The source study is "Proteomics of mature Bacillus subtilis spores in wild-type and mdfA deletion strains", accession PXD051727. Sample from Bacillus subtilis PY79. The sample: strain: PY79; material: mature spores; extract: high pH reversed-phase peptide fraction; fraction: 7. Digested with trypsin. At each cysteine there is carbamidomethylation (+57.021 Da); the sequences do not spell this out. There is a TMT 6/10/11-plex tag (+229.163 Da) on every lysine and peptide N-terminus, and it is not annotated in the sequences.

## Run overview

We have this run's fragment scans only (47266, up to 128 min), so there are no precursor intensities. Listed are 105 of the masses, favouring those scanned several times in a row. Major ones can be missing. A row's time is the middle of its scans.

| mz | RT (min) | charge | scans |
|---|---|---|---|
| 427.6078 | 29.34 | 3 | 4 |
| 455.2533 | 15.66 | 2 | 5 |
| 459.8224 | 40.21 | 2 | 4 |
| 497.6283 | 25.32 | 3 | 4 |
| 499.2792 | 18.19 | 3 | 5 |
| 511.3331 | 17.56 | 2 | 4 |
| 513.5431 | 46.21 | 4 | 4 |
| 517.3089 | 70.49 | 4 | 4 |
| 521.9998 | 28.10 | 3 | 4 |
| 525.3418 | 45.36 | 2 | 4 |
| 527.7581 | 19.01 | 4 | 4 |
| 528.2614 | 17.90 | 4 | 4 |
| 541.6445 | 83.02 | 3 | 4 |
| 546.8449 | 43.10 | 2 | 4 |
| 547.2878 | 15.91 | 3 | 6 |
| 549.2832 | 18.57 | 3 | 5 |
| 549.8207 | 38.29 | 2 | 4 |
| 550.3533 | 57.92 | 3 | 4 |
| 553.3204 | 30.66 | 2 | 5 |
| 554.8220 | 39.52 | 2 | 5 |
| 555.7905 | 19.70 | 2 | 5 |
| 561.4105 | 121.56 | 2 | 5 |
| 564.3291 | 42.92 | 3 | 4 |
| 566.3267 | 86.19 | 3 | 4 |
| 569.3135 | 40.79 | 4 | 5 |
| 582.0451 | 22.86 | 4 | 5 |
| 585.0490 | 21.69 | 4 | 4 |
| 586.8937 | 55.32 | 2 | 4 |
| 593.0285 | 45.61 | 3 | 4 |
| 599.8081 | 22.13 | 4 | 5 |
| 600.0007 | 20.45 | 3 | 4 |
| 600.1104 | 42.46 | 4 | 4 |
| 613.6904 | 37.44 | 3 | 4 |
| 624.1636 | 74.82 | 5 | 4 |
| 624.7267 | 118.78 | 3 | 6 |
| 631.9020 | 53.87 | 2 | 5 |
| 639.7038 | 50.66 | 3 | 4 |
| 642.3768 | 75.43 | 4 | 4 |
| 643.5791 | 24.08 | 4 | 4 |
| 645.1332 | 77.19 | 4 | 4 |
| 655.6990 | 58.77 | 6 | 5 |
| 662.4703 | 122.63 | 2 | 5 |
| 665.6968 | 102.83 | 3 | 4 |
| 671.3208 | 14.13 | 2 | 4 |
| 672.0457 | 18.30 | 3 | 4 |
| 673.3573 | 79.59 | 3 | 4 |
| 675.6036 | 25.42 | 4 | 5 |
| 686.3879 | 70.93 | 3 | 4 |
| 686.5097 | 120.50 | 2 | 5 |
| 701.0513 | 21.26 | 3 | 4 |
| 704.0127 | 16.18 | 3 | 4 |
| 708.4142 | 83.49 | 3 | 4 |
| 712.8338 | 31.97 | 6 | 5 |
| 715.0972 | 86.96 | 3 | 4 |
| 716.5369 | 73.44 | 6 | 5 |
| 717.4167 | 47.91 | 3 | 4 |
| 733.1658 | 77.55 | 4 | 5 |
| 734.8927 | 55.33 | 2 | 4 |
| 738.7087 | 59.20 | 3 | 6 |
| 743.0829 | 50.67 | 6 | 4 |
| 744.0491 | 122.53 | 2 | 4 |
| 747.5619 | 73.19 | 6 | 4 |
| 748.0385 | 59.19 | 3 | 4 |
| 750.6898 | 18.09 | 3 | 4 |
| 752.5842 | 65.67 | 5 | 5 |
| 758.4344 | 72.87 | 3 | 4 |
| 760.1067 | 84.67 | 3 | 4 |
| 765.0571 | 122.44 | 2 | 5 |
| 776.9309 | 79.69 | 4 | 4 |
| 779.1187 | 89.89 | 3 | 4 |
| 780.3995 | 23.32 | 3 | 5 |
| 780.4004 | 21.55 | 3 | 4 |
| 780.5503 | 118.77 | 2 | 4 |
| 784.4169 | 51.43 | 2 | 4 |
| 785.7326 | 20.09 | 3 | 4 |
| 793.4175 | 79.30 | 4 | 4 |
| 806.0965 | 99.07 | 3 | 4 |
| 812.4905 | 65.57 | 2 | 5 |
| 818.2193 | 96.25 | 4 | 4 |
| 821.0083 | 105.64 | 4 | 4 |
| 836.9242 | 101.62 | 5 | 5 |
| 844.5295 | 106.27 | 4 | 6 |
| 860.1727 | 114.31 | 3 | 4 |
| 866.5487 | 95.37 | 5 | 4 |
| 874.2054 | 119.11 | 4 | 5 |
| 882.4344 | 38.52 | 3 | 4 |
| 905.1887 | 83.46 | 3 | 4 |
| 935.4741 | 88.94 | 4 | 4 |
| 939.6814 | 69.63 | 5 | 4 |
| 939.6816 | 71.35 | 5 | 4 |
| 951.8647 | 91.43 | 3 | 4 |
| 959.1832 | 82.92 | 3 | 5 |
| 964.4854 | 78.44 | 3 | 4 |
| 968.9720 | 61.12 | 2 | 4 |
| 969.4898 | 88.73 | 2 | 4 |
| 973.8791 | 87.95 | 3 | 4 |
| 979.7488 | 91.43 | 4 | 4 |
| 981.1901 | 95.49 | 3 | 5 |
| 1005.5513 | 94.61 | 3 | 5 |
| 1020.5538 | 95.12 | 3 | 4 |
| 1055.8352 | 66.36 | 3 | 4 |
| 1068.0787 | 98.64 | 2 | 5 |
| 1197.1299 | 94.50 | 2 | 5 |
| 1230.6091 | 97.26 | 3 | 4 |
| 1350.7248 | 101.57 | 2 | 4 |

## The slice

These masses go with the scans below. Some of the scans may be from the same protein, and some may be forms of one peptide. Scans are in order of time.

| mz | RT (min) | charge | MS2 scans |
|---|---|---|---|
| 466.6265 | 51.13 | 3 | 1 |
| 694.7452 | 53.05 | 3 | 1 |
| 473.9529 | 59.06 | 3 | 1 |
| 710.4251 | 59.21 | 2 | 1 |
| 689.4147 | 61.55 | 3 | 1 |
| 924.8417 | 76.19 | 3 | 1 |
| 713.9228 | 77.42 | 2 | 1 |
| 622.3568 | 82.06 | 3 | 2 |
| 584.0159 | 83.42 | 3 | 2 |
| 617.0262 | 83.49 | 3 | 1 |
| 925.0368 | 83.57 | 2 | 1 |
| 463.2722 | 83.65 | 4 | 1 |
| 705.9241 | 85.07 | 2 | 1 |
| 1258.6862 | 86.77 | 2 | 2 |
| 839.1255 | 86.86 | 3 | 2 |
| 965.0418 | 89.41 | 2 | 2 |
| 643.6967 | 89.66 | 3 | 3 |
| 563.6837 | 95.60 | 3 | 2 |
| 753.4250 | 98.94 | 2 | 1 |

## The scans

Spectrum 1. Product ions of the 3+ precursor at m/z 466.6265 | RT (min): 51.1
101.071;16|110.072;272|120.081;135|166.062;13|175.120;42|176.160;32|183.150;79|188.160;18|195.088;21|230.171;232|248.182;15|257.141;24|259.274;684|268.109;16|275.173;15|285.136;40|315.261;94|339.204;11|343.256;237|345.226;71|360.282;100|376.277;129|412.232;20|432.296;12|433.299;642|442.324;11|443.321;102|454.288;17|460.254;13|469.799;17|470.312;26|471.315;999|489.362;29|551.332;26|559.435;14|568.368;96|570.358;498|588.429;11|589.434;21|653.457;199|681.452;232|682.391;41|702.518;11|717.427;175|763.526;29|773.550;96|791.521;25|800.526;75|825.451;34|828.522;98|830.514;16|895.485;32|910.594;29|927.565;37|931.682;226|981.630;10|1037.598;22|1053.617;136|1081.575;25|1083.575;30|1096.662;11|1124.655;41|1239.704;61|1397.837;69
Ion assignments:
376.277 y1+ +K
433.299 y2+ +G
570.358 y3+ +H
717.427 y4+ +F
830.514 y5+ +I
927.565 y6+ +P
343.256 b1+ +I
471.315 b2+ +Q
568.368 b3+ +P
681.452 b4+ +I
828.522 b5+ +F
454.288 b2-NH3+
315.261 a1+
443.321 a2+
653.457 a4+
800.526 a5+
195.088 HG internal
257.141 FH-CO internal
285.136 FH internal
339.204 QPI internal
101.071 imm Q
110.072 imm H
120.081 imm F
230.171 cleaved tag
First choice: IQPIFHGK
Confidence in the match: 99%

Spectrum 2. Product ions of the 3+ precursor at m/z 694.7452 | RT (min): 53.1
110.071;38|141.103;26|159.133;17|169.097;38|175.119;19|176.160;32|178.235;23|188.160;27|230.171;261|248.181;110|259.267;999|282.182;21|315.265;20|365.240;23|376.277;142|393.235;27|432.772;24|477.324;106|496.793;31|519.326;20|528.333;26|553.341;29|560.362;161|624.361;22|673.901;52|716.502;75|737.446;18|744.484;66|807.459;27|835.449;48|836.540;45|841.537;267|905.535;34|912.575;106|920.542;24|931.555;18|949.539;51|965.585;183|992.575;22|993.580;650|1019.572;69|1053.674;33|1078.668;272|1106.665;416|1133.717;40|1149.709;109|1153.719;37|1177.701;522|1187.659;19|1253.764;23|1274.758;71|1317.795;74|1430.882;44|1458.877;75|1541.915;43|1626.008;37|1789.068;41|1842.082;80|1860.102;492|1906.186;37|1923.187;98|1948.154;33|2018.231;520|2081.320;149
Ion assignments:
376.277 y1+ +K
477.324 y2+ +T
624.361 y3+ +M(ox)
737.446 y4+ +L
905.535 y6+ +PA
393.235 b1+ +Y
432.772 b3++ +NK
993.580 b4+ +E
1106.665 b5+ +I
1177.701 b6+ +A
1274.758 b7+ +P
1458.877 b9+ +AL
560.362 y3-CH4SO+
744.484 y5-CH4SO+
841.537 y6-CH4SO+
912.575 y7-CH4SO+
1626.008 y11-CH4SO+
1541.915 b10-CH4SO+
365.240 a1+
836.540 a3+
965.585 a4+
1078.668 a5+
1149.709 a6+
1430.882 a9+
282.182 IAP internal
230.171 cleaved tag
First choice: YNKEIAPALM(ox)TK
Confidence in the match: 99%

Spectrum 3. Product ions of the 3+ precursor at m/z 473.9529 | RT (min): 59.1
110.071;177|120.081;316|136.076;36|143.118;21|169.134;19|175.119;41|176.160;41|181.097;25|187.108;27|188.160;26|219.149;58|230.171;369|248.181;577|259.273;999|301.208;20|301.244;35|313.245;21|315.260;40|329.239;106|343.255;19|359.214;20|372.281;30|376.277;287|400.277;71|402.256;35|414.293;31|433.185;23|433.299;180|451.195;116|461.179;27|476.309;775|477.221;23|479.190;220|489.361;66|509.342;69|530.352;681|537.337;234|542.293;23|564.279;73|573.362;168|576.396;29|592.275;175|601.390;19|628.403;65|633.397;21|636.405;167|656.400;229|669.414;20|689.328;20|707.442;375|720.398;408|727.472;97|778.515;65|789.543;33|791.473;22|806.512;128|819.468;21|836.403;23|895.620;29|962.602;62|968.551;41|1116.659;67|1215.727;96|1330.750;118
Ion assignments:
376.277 y1+ +K
433.299 y2+ +G
530.352 y3+ +P
601.390 y4+ +A
329.239 b1+ +V
476.309 b2+ +F
573.362 b3+ +P
720.398 b4+ +M(ox)
819.468 b5+ +V
656.400 b4-CH4SO+
301.244 a1+
791.473 a5+
120.081 imm F
230.171 cleaved tag
First choice: VFPM(ox)VAPGK
Confidence in the match: 99%

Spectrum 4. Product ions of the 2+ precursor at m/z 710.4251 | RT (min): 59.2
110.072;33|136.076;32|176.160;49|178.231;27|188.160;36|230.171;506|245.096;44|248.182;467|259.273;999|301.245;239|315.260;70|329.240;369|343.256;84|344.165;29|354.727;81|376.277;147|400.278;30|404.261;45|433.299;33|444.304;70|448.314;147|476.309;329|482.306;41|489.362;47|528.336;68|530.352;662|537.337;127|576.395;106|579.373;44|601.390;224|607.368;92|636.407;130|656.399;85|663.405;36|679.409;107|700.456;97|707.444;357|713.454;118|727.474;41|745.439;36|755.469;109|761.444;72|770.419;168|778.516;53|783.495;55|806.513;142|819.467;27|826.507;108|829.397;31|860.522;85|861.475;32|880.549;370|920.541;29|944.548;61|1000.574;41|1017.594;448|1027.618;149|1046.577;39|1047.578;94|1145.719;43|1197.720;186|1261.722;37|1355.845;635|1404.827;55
Same neutral mass as scan 3, in a different charge state and at about the same time. Shared peaks include that scan's b1+, b2+, b5+, y1+, y2+, y3+ and y4+.
Ion assignments:
376.277 y1+ +K
433.299 y2+ +G
530.352 y3+ +P
601.390 y4+ +A
700.456 y5+ +V
944.548 y7+ +PM(ox)
329.240 b1+ +V
476.309 b2+ +F
819.467 b5+ +PM(ox)V
783.495 y6-CH4SO+
880.549 y7-CH4SO+
1027.618 y8-CH4SO+
656.399 b4-CH4SO+
755.469 b5-CH4SO+
826.507 b6-CH4SO+
301.245 a1+
448.314 a2+
344.165 PM(ox)V internal
230.171 cleaved tag
First choice: VFPM(ox)VAPGK
Confidence in the match: 99%

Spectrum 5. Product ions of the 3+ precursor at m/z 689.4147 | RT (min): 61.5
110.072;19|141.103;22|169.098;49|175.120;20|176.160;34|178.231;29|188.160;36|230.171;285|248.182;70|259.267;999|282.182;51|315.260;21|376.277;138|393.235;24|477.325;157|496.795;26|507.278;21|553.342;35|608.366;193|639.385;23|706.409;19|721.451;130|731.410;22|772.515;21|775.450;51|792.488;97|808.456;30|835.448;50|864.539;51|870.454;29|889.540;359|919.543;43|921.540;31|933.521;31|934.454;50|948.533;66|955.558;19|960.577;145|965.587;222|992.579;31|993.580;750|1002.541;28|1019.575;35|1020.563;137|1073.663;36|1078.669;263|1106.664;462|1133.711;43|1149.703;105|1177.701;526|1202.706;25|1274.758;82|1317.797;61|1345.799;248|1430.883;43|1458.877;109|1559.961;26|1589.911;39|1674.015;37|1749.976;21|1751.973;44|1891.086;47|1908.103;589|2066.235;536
Compared with scan 2, this peptide measures about 15.99 Da lighter. Recurring here: that scan's b1+, b4+, b5+, b6+, b7+, b9+, y1+ and y2+. Shifted by that mass: scan 2's y3+ to 608.366, y4+ to 721.451, y6+ to 889.540.
Ion assignments:
376.277 y1+ +K
477.325 y2+ +T
608.366 y3+ +M
721.451 y4+ +L
792.488 y5+ +A
889.540 y6+ +P
960.577 y7+ +A
1073.663 y8+ +I
1202.706 y9+ +E
1559.961 y10+ +K
1674.015 y11+ +N
393.235 b1+ +Y
507.278 b2+ +N
864.539 b3+ +K
993.580 b4+ +E
1106.664 b5+ +I
1177.701 b6+ +A
1274.758 b7+ +P
1345.799 b8+ +A
1458.877 b9+ +L
1589.911 b10+ +M
965.587 a4+
1078.669 a5+
1149.703 a6+
1317.797 a8+
1430.883 a9+
2066.235 parent+
141.103 AP-CO internal
169.098 AP internal
282.182 IAP internal
230.171 cleaved tag
First choice: YNKEIAPALMTK
Confidence in the match: 99%

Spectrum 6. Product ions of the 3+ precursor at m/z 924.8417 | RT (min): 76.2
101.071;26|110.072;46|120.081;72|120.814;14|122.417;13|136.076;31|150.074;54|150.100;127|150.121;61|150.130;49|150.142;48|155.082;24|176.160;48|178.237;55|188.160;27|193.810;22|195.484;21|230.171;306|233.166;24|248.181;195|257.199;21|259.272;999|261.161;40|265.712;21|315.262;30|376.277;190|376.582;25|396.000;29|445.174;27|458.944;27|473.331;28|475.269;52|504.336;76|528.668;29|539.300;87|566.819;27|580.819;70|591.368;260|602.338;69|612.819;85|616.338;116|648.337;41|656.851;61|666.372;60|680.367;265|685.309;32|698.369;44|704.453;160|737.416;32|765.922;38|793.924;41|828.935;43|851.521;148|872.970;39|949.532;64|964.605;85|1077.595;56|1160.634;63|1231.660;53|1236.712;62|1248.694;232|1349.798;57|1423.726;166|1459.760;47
Ion assignments:
376.277 y1+ +K
504.336 y2+ +Q
591.368 y3+ +S
704.453 y4+ +L
851.521 y5+ +F
964.605 y6+ +L
1236.712 y10+
1349.798 y11+ +L
949.532 b6+
475.269 b6++
1077.595 b8+ +AG
539.300 b8++
612.819 b9++ +M(ox)
648.337 b10++ +A
1423.726 b11+ +Q
1160.634 b9-CH4SO+
1231.660 b10-CH4SO+
101.071 imm Q
120.081 imm F
230.171 cleaved tag
First choice: TRVSFEAGM(ox)AQLGGSALFLSQK
Confidence in the match: 99%

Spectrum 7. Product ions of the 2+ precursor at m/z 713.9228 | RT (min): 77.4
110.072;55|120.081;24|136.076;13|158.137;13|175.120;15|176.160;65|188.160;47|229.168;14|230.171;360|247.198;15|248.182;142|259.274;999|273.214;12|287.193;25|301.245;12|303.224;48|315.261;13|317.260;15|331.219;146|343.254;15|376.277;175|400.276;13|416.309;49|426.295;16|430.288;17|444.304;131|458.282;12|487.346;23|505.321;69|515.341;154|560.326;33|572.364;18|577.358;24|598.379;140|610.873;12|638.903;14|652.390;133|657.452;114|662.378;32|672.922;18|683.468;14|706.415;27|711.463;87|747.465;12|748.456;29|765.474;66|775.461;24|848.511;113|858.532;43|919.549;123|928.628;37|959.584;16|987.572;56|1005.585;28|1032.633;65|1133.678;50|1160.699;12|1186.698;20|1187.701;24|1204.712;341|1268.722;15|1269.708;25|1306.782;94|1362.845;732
Ion assignments:
376.277 y1+ +K
505.321 y2+ +E
652.390 y3+ +F
765.474 y4+ +I
331.219 b1+ +T
444.304 b2+ +L
515.341 b3+ +A
662.378 b4+ +M(ox)
775.461 b5+ +I
747.465 y4-H2O+
848.511 y5-CH4SO+
919.549 y6-CH4SO+
1032.633 y7-CH4SO+
426.295 b2-H2O+
598.379 b4-CH4SO+
711.463 b5-CH4SO+
858.532 b6-CH4SO+
987.572 b7-CH4SO+
303.224 a1+
416.309 a2+
487.346 a3+
120.081 imm F
230.171 cleaved tag
First choice: TLAM(ox)IFEK
Confidence in the match: 99%

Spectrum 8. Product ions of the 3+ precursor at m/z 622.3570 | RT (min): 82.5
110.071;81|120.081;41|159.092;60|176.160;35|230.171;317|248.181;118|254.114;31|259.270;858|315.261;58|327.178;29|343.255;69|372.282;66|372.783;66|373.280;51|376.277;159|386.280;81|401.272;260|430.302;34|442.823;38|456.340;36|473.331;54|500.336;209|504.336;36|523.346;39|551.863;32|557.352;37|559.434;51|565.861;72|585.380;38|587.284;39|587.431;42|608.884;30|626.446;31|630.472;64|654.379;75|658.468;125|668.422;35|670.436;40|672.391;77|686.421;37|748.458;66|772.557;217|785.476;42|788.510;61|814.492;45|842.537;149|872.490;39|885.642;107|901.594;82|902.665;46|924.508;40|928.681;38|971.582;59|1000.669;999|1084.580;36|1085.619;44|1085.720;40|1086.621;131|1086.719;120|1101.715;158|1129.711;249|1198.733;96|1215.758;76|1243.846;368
Ion assignments:
376.277 y1+ +K
504.336 y2+ +Q
748.458 y4+ +PF
585.380 b3+ +ELL
814.492 b5+ +TQ
668.422 b4-H2O+
120.081 imm F
230.171 cleaved tag
First choice: ELLTQVGM(ox)PFQK
Confidence in the match: 90%

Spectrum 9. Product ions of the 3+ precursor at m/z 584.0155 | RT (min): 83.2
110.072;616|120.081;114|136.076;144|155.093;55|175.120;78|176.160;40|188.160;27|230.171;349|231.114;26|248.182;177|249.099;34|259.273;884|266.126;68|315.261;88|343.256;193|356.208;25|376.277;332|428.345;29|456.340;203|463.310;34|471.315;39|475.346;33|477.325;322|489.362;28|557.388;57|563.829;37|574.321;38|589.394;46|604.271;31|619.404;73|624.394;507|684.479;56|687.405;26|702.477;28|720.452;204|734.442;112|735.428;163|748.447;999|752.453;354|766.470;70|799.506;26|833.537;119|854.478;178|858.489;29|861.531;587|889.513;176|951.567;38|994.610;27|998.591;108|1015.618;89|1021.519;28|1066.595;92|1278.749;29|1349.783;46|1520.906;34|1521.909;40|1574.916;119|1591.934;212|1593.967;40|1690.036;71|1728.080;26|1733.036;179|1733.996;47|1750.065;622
Ion assignments:
376.277 y1+ +K
477.325 y2+ +T
624.394 y3+ +F
752.453 y4+ +Q
889.513 y5+ +H
343.256 b1+ +L
456.340 b2+ +I
748.447 b4+ +EY
861.531 b5+ +I
998.591 b6+ +H
563.829 b7++ +Q
734.442 y4-H2O+
735.428 y4-NH3+
315.261 a1+
428.345 a2+
557.388 a3+
720.452 a4+
833.537 a5+
266.126 HQ internal
110.072 imm H
120.081 imm F
136.076 imm Y
230.171 cleaved tag
First choice: LIEYIHQFTK
Confidence in the match: 98%

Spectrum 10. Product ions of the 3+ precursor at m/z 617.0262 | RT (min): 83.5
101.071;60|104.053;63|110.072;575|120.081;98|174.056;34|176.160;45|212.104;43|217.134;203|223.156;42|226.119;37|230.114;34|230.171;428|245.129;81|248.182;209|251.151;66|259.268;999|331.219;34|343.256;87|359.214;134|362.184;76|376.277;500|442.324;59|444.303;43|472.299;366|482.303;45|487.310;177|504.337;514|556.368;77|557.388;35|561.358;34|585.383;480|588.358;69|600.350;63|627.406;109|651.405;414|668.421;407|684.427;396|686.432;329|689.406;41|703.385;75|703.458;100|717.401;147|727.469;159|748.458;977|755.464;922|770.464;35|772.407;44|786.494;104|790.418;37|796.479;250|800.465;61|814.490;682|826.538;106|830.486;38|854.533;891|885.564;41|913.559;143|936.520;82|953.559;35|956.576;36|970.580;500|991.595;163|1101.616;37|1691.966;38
Compared with scan 8, this peptide measures about 15.99 Da lighter. The peaks in common include that scan's b3+, b5+, y1+, y2+ and y4+.
Ion assignments:
376.277 y1+ +K
504.337 y2+ +Q
651.405 y3+ +F
748.458 y4+ +P
936.520 y6+ +GM
359.214 b1+ +E
472.299 b2+ +L
585.383 b3+ +L
686.432 b4+ +T
814.490 b5+ +Q
913.559 b6+ +V
970.580 b7+ +G
1101.616 b8+ +M
487.310 y2-NH3+
668.421 b4-H2O+
796.479 b5-H2O+
953.559 b7-NH3+
331.219 a1+
444.303 a2+
557.388 a3+
786.494 a5+
885.564 a6+
212.104 TQ-H2O internal
217.134 PF-CO internal
230.114 TQ internal
245.129 PF internal
101.071 imm Q
104.053 imm M
120.081 imm F
230.171 cleaved tag
First choice: ELLTQVGMPFQK
Confidence in the match: 99%

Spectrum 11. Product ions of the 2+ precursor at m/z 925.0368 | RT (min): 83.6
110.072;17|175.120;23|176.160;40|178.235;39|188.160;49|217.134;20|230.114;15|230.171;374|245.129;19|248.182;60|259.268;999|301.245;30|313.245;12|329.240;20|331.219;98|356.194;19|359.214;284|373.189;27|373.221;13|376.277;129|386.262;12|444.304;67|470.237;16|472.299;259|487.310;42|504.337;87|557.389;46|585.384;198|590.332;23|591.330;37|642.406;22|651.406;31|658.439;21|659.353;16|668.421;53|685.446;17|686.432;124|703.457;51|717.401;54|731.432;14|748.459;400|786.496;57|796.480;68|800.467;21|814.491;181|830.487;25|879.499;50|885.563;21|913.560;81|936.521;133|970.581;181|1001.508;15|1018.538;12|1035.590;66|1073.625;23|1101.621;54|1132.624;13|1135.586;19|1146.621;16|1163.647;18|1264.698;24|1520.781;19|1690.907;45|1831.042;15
Same neutral mass as scan 10, in a different charge state and at about the same time. The peaks in common include scan 10's b6+, b7+, b8+, y1+, y2+, y3+, y4+ and y6+.
Ion assignments:
376.277 y1+ +K
504.337 y2+ +Q
651.406 y3+ +F
748.459 y4+ +P
879.499 y5+ +M
936.521 y6+ +G
1035.590 y7+ +V
1163.647 y8+ +Q
1264.698 y9+ +T
359.214 b1+ +E
472.299 b2+ +L
585.384 b3+ +L
686.432 b4+ +T
814.491 b5+ +Q
913.560 b6+ +V
970.581 b7+ +G
1101.621 b8+ +M
487.310 y2-NH3+
731.432 y4-NH3+
1146.621 y8-NH3+
668.421 b4-H2O+
796.480 b5-H2O+
331.219 a1+
444.304 a2+
557.389 a3+
658.439 a4+
786.496 a5+
885.563 a6+
1073.625 a8+
217.134 PF-CO internal
230.114 TQ internal
245.129 PF internal
373.189 PFQ internal
230.171 cleaved tag
First choice: ELLTQVGMPFQK
Confidence in the match: 99%

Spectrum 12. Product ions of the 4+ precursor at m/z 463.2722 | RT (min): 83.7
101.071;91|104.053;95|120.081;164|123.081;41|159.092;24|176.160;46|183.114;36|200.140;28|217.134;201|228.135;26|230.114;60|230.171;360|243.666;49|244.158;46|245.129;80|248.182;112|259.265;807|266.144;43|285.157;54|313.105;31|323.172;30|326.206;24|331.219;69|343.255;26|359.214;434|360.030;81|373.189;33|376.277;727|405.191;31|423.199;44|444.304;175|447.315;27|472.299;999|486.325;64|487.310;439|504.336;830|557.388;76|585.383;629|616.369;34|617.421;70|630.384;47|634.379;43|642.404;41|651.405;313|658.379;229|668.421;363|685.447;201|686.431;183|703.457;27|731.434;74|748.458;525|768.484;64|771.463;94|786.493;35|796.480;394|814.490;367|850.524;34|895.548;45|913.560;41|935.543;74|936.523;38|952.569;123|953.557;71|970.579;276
Ion assignments:
376.277 y1+ +K
504.336 y2+ +Q
651.405 y3+ +F
326.206 y3++
748.458 y4+ +P
936.523 y6+ +GM
359.214 b1+ +E
472.299 b2+ +L
585.383 b3+ +L
686.431 b4+ +T
814.490 b5+ +Q
913.560 b6+ +V
970.579 b7+ +G
486.325 y2-H2O+
487.310 y2-NH3+
244.158 y2-NH3++
634.379 y3-NH3+
731.434 y4-NH3+
668.421 b4-H2O+
796.480 b5-H2O+
895.548 b6-H2O+
952.569 b7-H2O+
953.557 b7-NH3+
331.219 a1+
444.304 a2+
557.388 a3+
786.493 a5+
200.140 QV-CO internal
217.134 PF-CO internal
228.135 QV internal
230.114 TQ internal
245.129 PF internal
285.157 QVG internal
373.189 PFQ internal
101.071 imm Q
104.053 imm M
120.081 imm F
230.171 cleaved tag
First choice: ELLTQVGMPFQK selected as M+1
Confidence in the match: 99%

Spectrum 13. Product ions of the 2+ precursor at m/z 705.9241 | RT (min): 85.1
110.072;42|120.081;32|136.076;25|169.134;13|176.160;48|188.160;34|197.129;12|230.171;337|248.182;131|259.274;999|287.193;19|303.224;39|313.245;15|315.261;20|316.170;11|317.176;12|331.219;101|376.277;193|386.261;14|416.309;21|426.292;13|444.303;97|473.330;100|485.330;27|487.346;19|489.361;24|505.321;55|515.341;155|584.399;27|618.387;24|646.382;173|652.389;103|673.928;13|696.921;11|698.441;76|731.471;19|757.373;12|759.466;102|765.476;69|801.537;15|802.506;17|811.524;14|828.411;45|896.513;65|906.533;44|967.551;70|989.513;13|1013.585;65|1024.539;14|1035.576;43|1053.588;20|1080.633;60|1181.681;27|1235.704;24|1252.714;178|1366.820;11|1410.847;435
Compared with scan 7, this peptide measures about 16.00 Da lighter. Recurring here: that scan's b1+, b2+, b3+, y1+, y2+, y3+ and y4+. Shifted by that mass: scan 7's b4+ to 646.382, b5+ to 759.466.
Ion assignments:
376.277 y1+ +K
505.321 y2+ +E
652.389 y3+ +F
765.476 y4+ +I
896.513 y5+ +M
967.551 y6+ +A
1080.633 y7+ +L
331.219 b1+ +T
444.303 b2+ +L
515.341 b3+ +A
646.382 b4+ +M
759.466 b5+ +I
906.533 b6+ +F
1035.576 b7+ +E
426.292 b2-H2O+
303.224 a1+
416.309 a2+
487.346 a3+
618.387 a4+
731.471 a5+
696.921 parent-H2O++
1410.847 parent+
316.170 LAM internal
120.081 imm F
230.171 cleaved tag
First choice: TLAMIFEK
Confidence in the match: 99%

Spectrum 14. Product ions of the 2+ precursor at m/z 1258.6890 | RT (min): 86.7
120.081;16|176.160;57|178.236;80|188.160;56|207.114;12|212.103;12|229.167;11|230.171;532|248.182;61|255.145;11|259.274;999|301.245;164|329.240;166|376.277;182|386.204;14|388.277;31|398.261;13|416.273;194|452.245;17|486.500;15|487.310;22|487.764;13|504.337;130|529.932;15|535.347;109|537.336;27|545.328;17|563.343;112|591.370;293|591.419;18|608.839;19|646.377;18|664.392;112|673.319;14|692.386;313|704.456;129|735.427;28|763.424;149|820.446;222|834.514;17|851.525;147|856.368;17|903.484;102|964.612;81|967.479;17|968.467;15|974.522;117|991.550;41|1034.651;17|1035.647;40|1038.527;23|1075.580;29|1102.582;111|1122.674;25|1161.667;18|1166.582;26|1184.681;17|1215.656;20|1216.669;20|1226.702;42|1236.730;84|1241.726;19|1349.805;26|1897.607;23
Ion assignments:
376.277 y1+ +K
504.337 y2+ +Q
591.370 y3+ +S
704.456 y4+ +L
851.525 y5+ +F
964.612 y6+ +L
1035.647 y7+ +A
1122.674 y8+ +S
1236.730 y10+ +GG
1349.805 y11+ +L
329.240 b1+ +V
416.273 b2+ +S
563.343 b3+ +F
692.386 b4+ +E
763.424 b5+ +A
820.446 b6+ +G
967.479 b7+ +M(ox)
1038.527 b8+ +A
1166.582 b9+ +Q
487.310 y2-NH3+
398.261 b2-H2O+
545.328 b3-H2O+
903.484 b7-CH4SO+
974.522 b8-CH4SO+
1102.582 b9-CH4SO+
301.245 a1+
388.277 a2+
535.347 a3+
664.392 a4+
735.427 a5+
120.081 imm F
230.171 cleaved tag
First choice: VSFEAGM(ox)AQLGGSALFLSQK selected as M+1
Confidence in the match: 99%

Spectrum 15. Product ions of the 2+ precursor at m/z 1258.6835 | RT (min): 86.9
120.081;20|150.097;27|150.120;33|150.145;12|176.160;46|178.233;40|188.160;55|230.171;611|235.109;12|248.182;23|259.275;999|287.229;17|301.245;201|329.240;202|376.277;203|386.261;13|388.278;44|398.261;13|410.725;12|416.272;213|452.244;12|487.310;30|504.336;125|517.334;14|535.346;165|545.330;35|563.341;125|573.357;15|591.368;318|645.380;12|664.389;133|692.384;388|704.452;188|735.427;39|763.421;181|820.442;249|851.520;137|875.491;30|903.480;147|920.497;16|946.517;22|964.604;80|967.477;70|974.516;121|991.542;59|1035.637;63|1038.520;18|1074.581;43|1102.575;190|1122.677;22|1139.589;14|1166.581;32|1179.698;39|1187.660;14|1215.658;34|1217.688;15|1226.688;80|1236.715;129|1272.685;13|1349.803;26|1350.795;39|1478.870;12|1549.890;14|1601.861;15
Ion assignments:
376.277 y1+ +K
504.336 y2+ +Q
591.368 y3+ +S
704.452 y4+ +L
851.520 y5+ +F
964.604 y6+ +L
1035.637 y7+ +A
1122.677 y8+ +S
1179.698 y9+ +G
1236.715 y10+ +G
1349.803 y11+ +L
329.240 b1+ +V
416.272 b2+ +S
563.341 b3+ +F
692.384 b4+ +E
763.421 b5+ +A
820.442 b6+ +G
967.477 b7+ +M(ox)
1038.520 b8+ +A
1166.581 b9+ +Q
487.310 y2-NH3+
573.357 y3-H2O+
398.261 b2-H2O+
545.330 b3-H2O+
903.480 b7-CH4SO+
974.516 b8-CH4SO+
1102.575 b9-CH4SO+
1215.658 b10-CH4SO+
1272.685 b11-CH4SO+
301.245 a1+
388.278 a2+
535.346 a3+
664.389 a4+
735.427 a5+
235.109 SF internal
120.081 imm F
230.171 cleaved tag
1350.795 y11+ 13C
First choice: VSFEAGM(ox)AQLGGSALFLSQK selected as M+1
Confidence in the match: 95%

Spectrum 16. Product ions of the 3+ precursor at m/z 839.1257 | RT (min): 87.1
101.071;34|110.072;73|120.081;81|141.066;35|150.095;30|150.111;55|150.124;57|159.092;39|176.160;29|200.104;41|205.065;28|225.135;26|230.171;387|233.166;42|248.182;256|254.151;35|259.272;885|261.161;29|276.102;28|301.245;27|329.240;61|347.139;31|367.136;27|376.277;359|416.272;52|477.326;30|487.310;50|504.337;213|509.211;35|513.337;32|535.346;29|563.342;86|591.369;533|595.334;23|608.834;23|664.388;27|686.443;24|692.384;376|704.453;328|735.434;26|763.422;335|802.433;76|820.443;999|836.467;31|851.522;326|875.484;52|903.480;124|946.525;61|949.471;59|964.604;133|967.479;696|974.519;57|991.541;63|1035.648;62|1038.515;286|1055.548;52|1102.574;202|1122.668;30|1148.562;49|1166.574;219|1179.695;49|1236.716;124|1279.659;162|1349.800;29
Relative to scan 6, the neutral mass is about 257.15 Da lighter. Shared peaks include scan 6's y1+, y2+, y3+, y4+, y5+, y6+, y10+ and y11+. Moved by the same mass: that scan's b6+ to 692.384 (b4+ here), b8+ to 820.443 (b6+ here), b11+ to 1166.574 (b9+ here).
Ion assignments:
376.277 y1+ +K
504.337 y2+ +Q
591.369 y3+ +S
704.453 y4+ +L
851.522 y5+ +F
964.604 y6+ +L
1035.648 y7+ +A
1122.668 y8+ +S
1179.695 y9+ +G
1236.716 y10+ +G
1349.800 y11+ +L
329.240 b1+ +V
416.272 b2+ +S
563.342 b3+ +F
692.384 b4+ +E
763.422 b5+ +A
820.443 b6+ +G
967.479 b7+ +M(ox)
1038.515 b8+ +A
1166.574 b9+ +Q
1279.659 b10+ +L
487.310 y2-NH3+
686.443 y4-H2O+
802.433 b6-H2O+
903.480 b7-CH4SO+
949.471 b7-H2O+
974.519 b8-CH4SO+
1102.574 b9-CH4SO+
1148.562 b9-H2O+
301.245 a1+
535.346 a3+
664.388 a4+
200.104 AQ internal
205.065 GM(ox) internal
233.166 LF-CO internal
261.161 LF internal
276.102 AGM(ox) internal
347.139 M(ox)AQ internal
101.071 imm Q
120.081 imm F
230.171 cleaved tag
First choice: VSFEAGM(ox)AQLGGSALFLSQK
Confidence in the match: 99%

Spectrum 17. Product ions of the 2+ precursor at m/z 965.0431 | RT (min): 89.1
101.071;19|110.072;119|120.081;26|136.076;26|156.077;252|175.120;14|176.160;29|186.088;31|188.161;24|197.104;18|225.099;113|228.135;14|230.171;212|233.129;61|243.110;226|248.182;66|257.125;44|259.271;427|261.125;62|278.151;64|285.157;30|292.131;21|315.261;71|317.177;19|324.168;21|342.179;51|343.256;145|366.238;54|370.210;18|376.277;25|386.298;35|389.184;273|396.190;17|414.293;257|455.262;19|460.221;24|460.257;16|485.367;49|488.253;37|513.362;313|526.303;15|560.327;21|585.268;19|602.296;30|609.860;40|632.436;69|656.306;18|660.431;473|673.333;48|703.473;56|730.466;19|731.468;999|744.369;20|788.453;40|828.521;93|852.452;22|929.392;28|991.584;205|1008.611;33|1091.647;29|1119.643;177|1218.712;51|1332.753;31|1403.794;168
Ion assignments:
156.077 y1+ +H
243.110 y2+ +S
342.179 y3+ +V
455.262 y4+ +L
526.303 y5+ +A
343.256 b1+ +L
414.293 b2+ +A
513.362 b3+ +V
660.431 b4+ +F
731.468 b5+ +A
828.521 b6+ +P
991.584 b7+ +Y
1119.643 b8+ +Q
1218.712 b9+ +V
1332.753 b10+ +N
1403.794 b11+ +A
225.099 y2-H2O+
324.168 y3-H2O+
315.261 a1+
386.298 a2+
485.367 a3+
632.436 a4+
703.473 a5+
1091.647 a8+
186.088 NA internal
228.135 QV internal
233.129 PY-CO internal
257.125 NAA internal
261.125 PY internal
285.157 VNA internal
292.131 YQ internal
370.210 NAAL internal
389.184 PYQ internal
460.221 APYQ internal
488.253 PYQV internal
602.296 PYQVN internal
673.333 PYQVNA internal
101.071 imm Q
110.072 imm H
120.081 imm F
136.076 imm Y
230.171 cleaved tag
First choice: LAVFAPYQVNAALVSH
Confidence in the match: 99%

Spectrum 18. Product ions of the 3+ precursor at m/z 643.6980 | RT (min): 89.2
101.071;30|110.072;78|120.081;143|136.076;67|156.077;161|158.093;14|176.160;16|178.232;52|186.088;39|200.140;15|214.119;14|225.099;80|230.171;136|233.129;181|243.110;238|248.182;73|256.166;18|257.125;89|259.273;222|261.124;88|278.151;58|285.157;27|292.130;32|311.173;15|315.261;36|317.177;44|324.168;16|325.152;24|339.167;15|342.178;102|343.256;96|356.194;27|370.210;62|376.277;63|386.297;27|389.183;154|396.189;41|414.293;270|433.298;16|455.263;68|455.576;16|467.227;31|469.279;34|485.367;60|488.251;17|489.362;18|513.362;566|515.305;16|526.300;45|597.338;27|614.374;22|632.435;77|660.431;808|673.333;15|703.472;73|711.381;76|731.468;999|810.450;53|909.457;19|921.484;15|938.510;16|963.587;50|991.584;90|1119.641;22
The same neutral mass as scan 17, in a different charge state and at about the same time. Shared peaks include that scan's b5+, b7+, b8+, y1+, y2+, y3+, y4+ and y5+.
Ion assignments:
156.077 y1+ +H
243.110 y2+ +S
342.178 y3+ +V
455.263 y4+ +L
526.300 y5+ +A
597.338 y6+ +A
711.381 y7+ +N
356.194 y7++
810.450 y8+ +V
938.510 y9+ +Q
343.256 b1+ +L
414.293 b2+ +A
513.362 b3+ +V
660.431 b4+ +F
731.468 b5+ +A
991.584 b7+ +PY
1119.641 b8+ +Q
225.099 y2-H2O+
324.168 y3-H2O+
921.484 y9-NH3+
315.261 a1+
386.297 a2+
485.367 a3+
632.435 a4+
703.472 a5+
963.587 a7+
158.093 NA-CO internal
186.088 NA internal
214.119 VN internal
233.129 PY-CO internal
256.166 AAL internal
257.125 NAA internal
261.124 PY internal
285.157 VNA internal
292.130 YQ internal
370.210 NAAL internal
389.183 PYQ internal
488.251 PYQV internal
673.333 PYQVNA internal
101.071 imm Q
110.072 imm H
120.081 imm F
136.076 imm Y
230.171 cleaved tag
First choice: LAVFAPYQVNAALVSH
Confidence in the match: 99%

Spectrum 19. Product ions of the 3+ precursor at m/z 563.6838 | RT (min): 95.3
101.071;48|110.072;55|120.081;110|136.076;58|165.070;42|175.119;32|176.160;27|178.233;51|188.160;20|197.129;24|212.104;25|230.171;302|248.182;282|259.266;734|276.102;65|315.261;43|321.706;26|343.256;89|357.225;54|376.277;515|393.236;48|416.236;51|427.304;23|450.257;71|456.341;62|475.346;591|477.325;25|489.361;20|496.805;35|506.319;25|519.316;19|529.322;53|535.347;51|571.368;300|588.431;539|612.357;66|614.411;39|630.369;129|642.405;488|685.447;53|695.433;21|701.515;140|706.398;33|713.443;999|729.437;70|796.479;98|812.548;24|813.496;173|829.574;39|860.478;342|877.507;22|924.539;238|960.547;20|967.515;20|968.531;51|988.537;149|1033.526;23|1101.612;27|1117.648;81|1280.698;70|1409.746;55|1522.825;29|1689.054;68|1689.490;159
Ion assignments:
376.277 y1+ +K
475.346 y2+ +V
588.431 y3+ +L
701.515 y4+ +L
829.574 y5+ +Q
343.256 b1+ +I
456.341 b2+ +L
571.368 b3+ +D
642.405 b4+ +A
713.443 b5+ +A
860.478 b6+ +M(ox)
988.537 b7+ +Q
812.548 y5-NH3+
695.433 b5-H2O+
796.479 b6-CH4SO+
924.539 b7-CH4SO+
315.261 a1+
614.411 a4+
685.447 a5+
960.547 a7+
1689.054 parent+
276.102 M(ox)Q internal
101.071 imm Q
230.171 cleaved tag
First choice: ILDAAM(ox)QLLVK
Confidence in the match: 99%

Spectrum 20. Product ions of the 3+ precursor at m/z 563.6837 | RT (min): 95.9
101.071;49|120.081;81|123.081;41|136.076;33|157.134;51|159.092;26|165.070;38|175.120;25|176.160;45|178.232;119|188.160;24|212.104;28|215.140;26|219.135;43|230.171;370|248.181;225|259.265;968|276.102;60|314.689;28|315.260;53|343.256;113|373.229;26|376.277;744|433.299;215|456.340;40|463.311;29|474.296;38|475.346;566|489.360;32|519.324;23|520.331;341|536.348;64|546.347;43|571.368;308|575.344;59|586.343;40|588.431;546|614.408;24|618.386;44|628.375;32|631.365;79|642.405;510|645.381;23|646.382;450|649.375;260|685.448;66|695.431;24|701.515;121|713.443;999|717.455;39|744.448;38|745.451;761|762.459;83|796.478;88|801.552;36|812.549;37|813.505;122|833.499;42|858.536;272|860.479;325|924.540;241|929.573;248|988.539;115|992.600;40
Same precursor as scan 19. Shared peaks include scan 19's b4+, b5+, b6+, b7+, y1+, y2+, y3+ and y4+.
Ion assignments:
376.277 y1+ +K
475.346 y2+ +V
588.431 y3+ +L
701.515 y4+ +L
343.256 b1+ +I
456.340 b2+ +L
571.368 b3+ +D
642.405 b4+ +A
713.443 b5+ +A
860.479 b6+ +M(ox)
988.539 b7+ +Q
812.549 y5-NH3+
695.431 b5-H2O+
796.478 b6-CH4SO+
924.540 b7-CH4SO+
315.260 a1+
614.408 a4+
685.448 a5+
276.102 M(ox)Q internal
101.071 imm Q
230.171 cleaved tag
First choice: ILDAAM(ox)QLLVK
Confidence in the match: 99%
Probable co-eluting peptide: IMTAVLAIESGK (3+), giving y2+ 433.299, b2+ 474.296, y3+ 520.331, b3+ 575.344, b4+ 646.382, y4+ 649.375, b5+ 745.451, y5+ 762.459, y6+ 833.499, b6+ 858.536, b7+ 929.573

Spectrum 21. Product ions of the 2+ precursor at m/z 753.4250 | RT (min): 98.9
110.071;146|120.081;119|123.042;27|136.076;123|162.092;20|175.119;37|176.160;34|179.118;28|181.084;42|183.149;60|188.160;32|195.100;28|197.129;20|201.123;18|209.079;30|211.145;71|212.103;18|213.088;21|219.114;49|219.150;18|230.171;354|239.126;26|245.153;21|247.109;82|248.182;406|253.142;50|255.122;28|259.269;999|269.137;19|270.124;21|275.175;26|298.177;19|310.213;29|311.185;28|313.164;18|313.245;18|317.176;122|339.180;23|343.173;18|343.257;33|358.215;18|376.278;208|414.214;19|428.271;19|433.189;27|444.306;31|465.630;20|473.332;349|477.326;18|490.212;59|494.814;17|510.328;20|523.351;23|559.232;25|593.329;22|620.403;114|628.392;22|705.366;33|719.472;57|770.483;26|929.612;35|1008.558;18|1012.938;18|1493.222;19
Ion assignments: no ion series assigned
First choice: no confident match

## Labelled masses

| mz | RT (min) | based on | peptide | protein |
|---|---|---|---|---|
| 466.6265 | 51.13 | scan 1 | IQPIFHGK | argF |
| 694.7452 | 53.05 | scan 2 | YNKEIAPALM(ox)TK | rplE |
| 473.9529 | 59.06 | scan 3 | VFPM(ox)VAPGK | ilvB |
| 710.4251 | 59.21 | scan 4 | VFPM(ox)VAPGK | ilvB |
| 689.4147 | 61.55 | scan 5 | YNKEIAPALMTK | rplE |
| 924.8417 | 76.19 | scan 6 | TRVSFEAGM(ox)AQLGGSALFLSQK | argF |
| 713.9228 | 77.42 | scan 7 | TLAM(ox)IFEK | argF |
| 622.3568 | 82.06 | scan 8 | ELLTQVGM(ox)PFQK | rplE |
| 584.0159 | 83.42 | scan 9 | LIEYIHQFTK | ilvB |
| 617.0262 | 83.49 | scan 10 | ELLTQVGMPFQK | rplE |
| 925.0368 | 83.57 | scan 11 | ELLTQVGMPFQK | rplE |
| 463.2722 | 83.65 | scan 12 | ELLTQVGMPFQK selected as M+1 | rplE |
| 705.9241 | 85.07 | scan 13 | TLAMIFEK | argF |
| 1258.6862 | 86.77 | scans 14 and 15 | VSFEAGM(ox)AQLGGSALFLSQK selected as M+1 | argF |
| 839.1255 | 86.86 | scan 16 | VSFEAGM(ox)AQLGGSALFLSQK | argF |
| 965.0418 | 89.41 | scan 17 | LAVFAPYQVNAALVSH | argF |
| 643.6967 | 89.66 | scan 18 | LAVFAPYQVNAALVSH | argF |
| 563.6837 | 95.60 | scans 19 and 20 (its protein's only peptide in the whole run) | ILDAAM(ox)QLLVK | yvkB (rests on one peptide) |
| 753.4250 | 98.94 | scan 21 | unknown | - |

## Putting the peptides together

- Scans 1, 6, 7, 13, 14, 15, 16, 17 and 18: 5 peptides of Ornithine carbamoyltransferase (argF, P18186). These scans cover residues 40-55, 60-81 and 245-260 of its 319 residues.
- Scans 2, 5, 8, 10, 11 and 12: 2 peptides of Large ribosomal subunit protein uL5 (rplE, P12877). These scans cover residues 8-19 and 168-179 of its 179 residues.
- Scans 3, 4 and 9: 2 peptides of Acetolactate synthase large subunit (ilvB, P37251). These scans cover residues 383-392 and 556-564 of its 574 residues.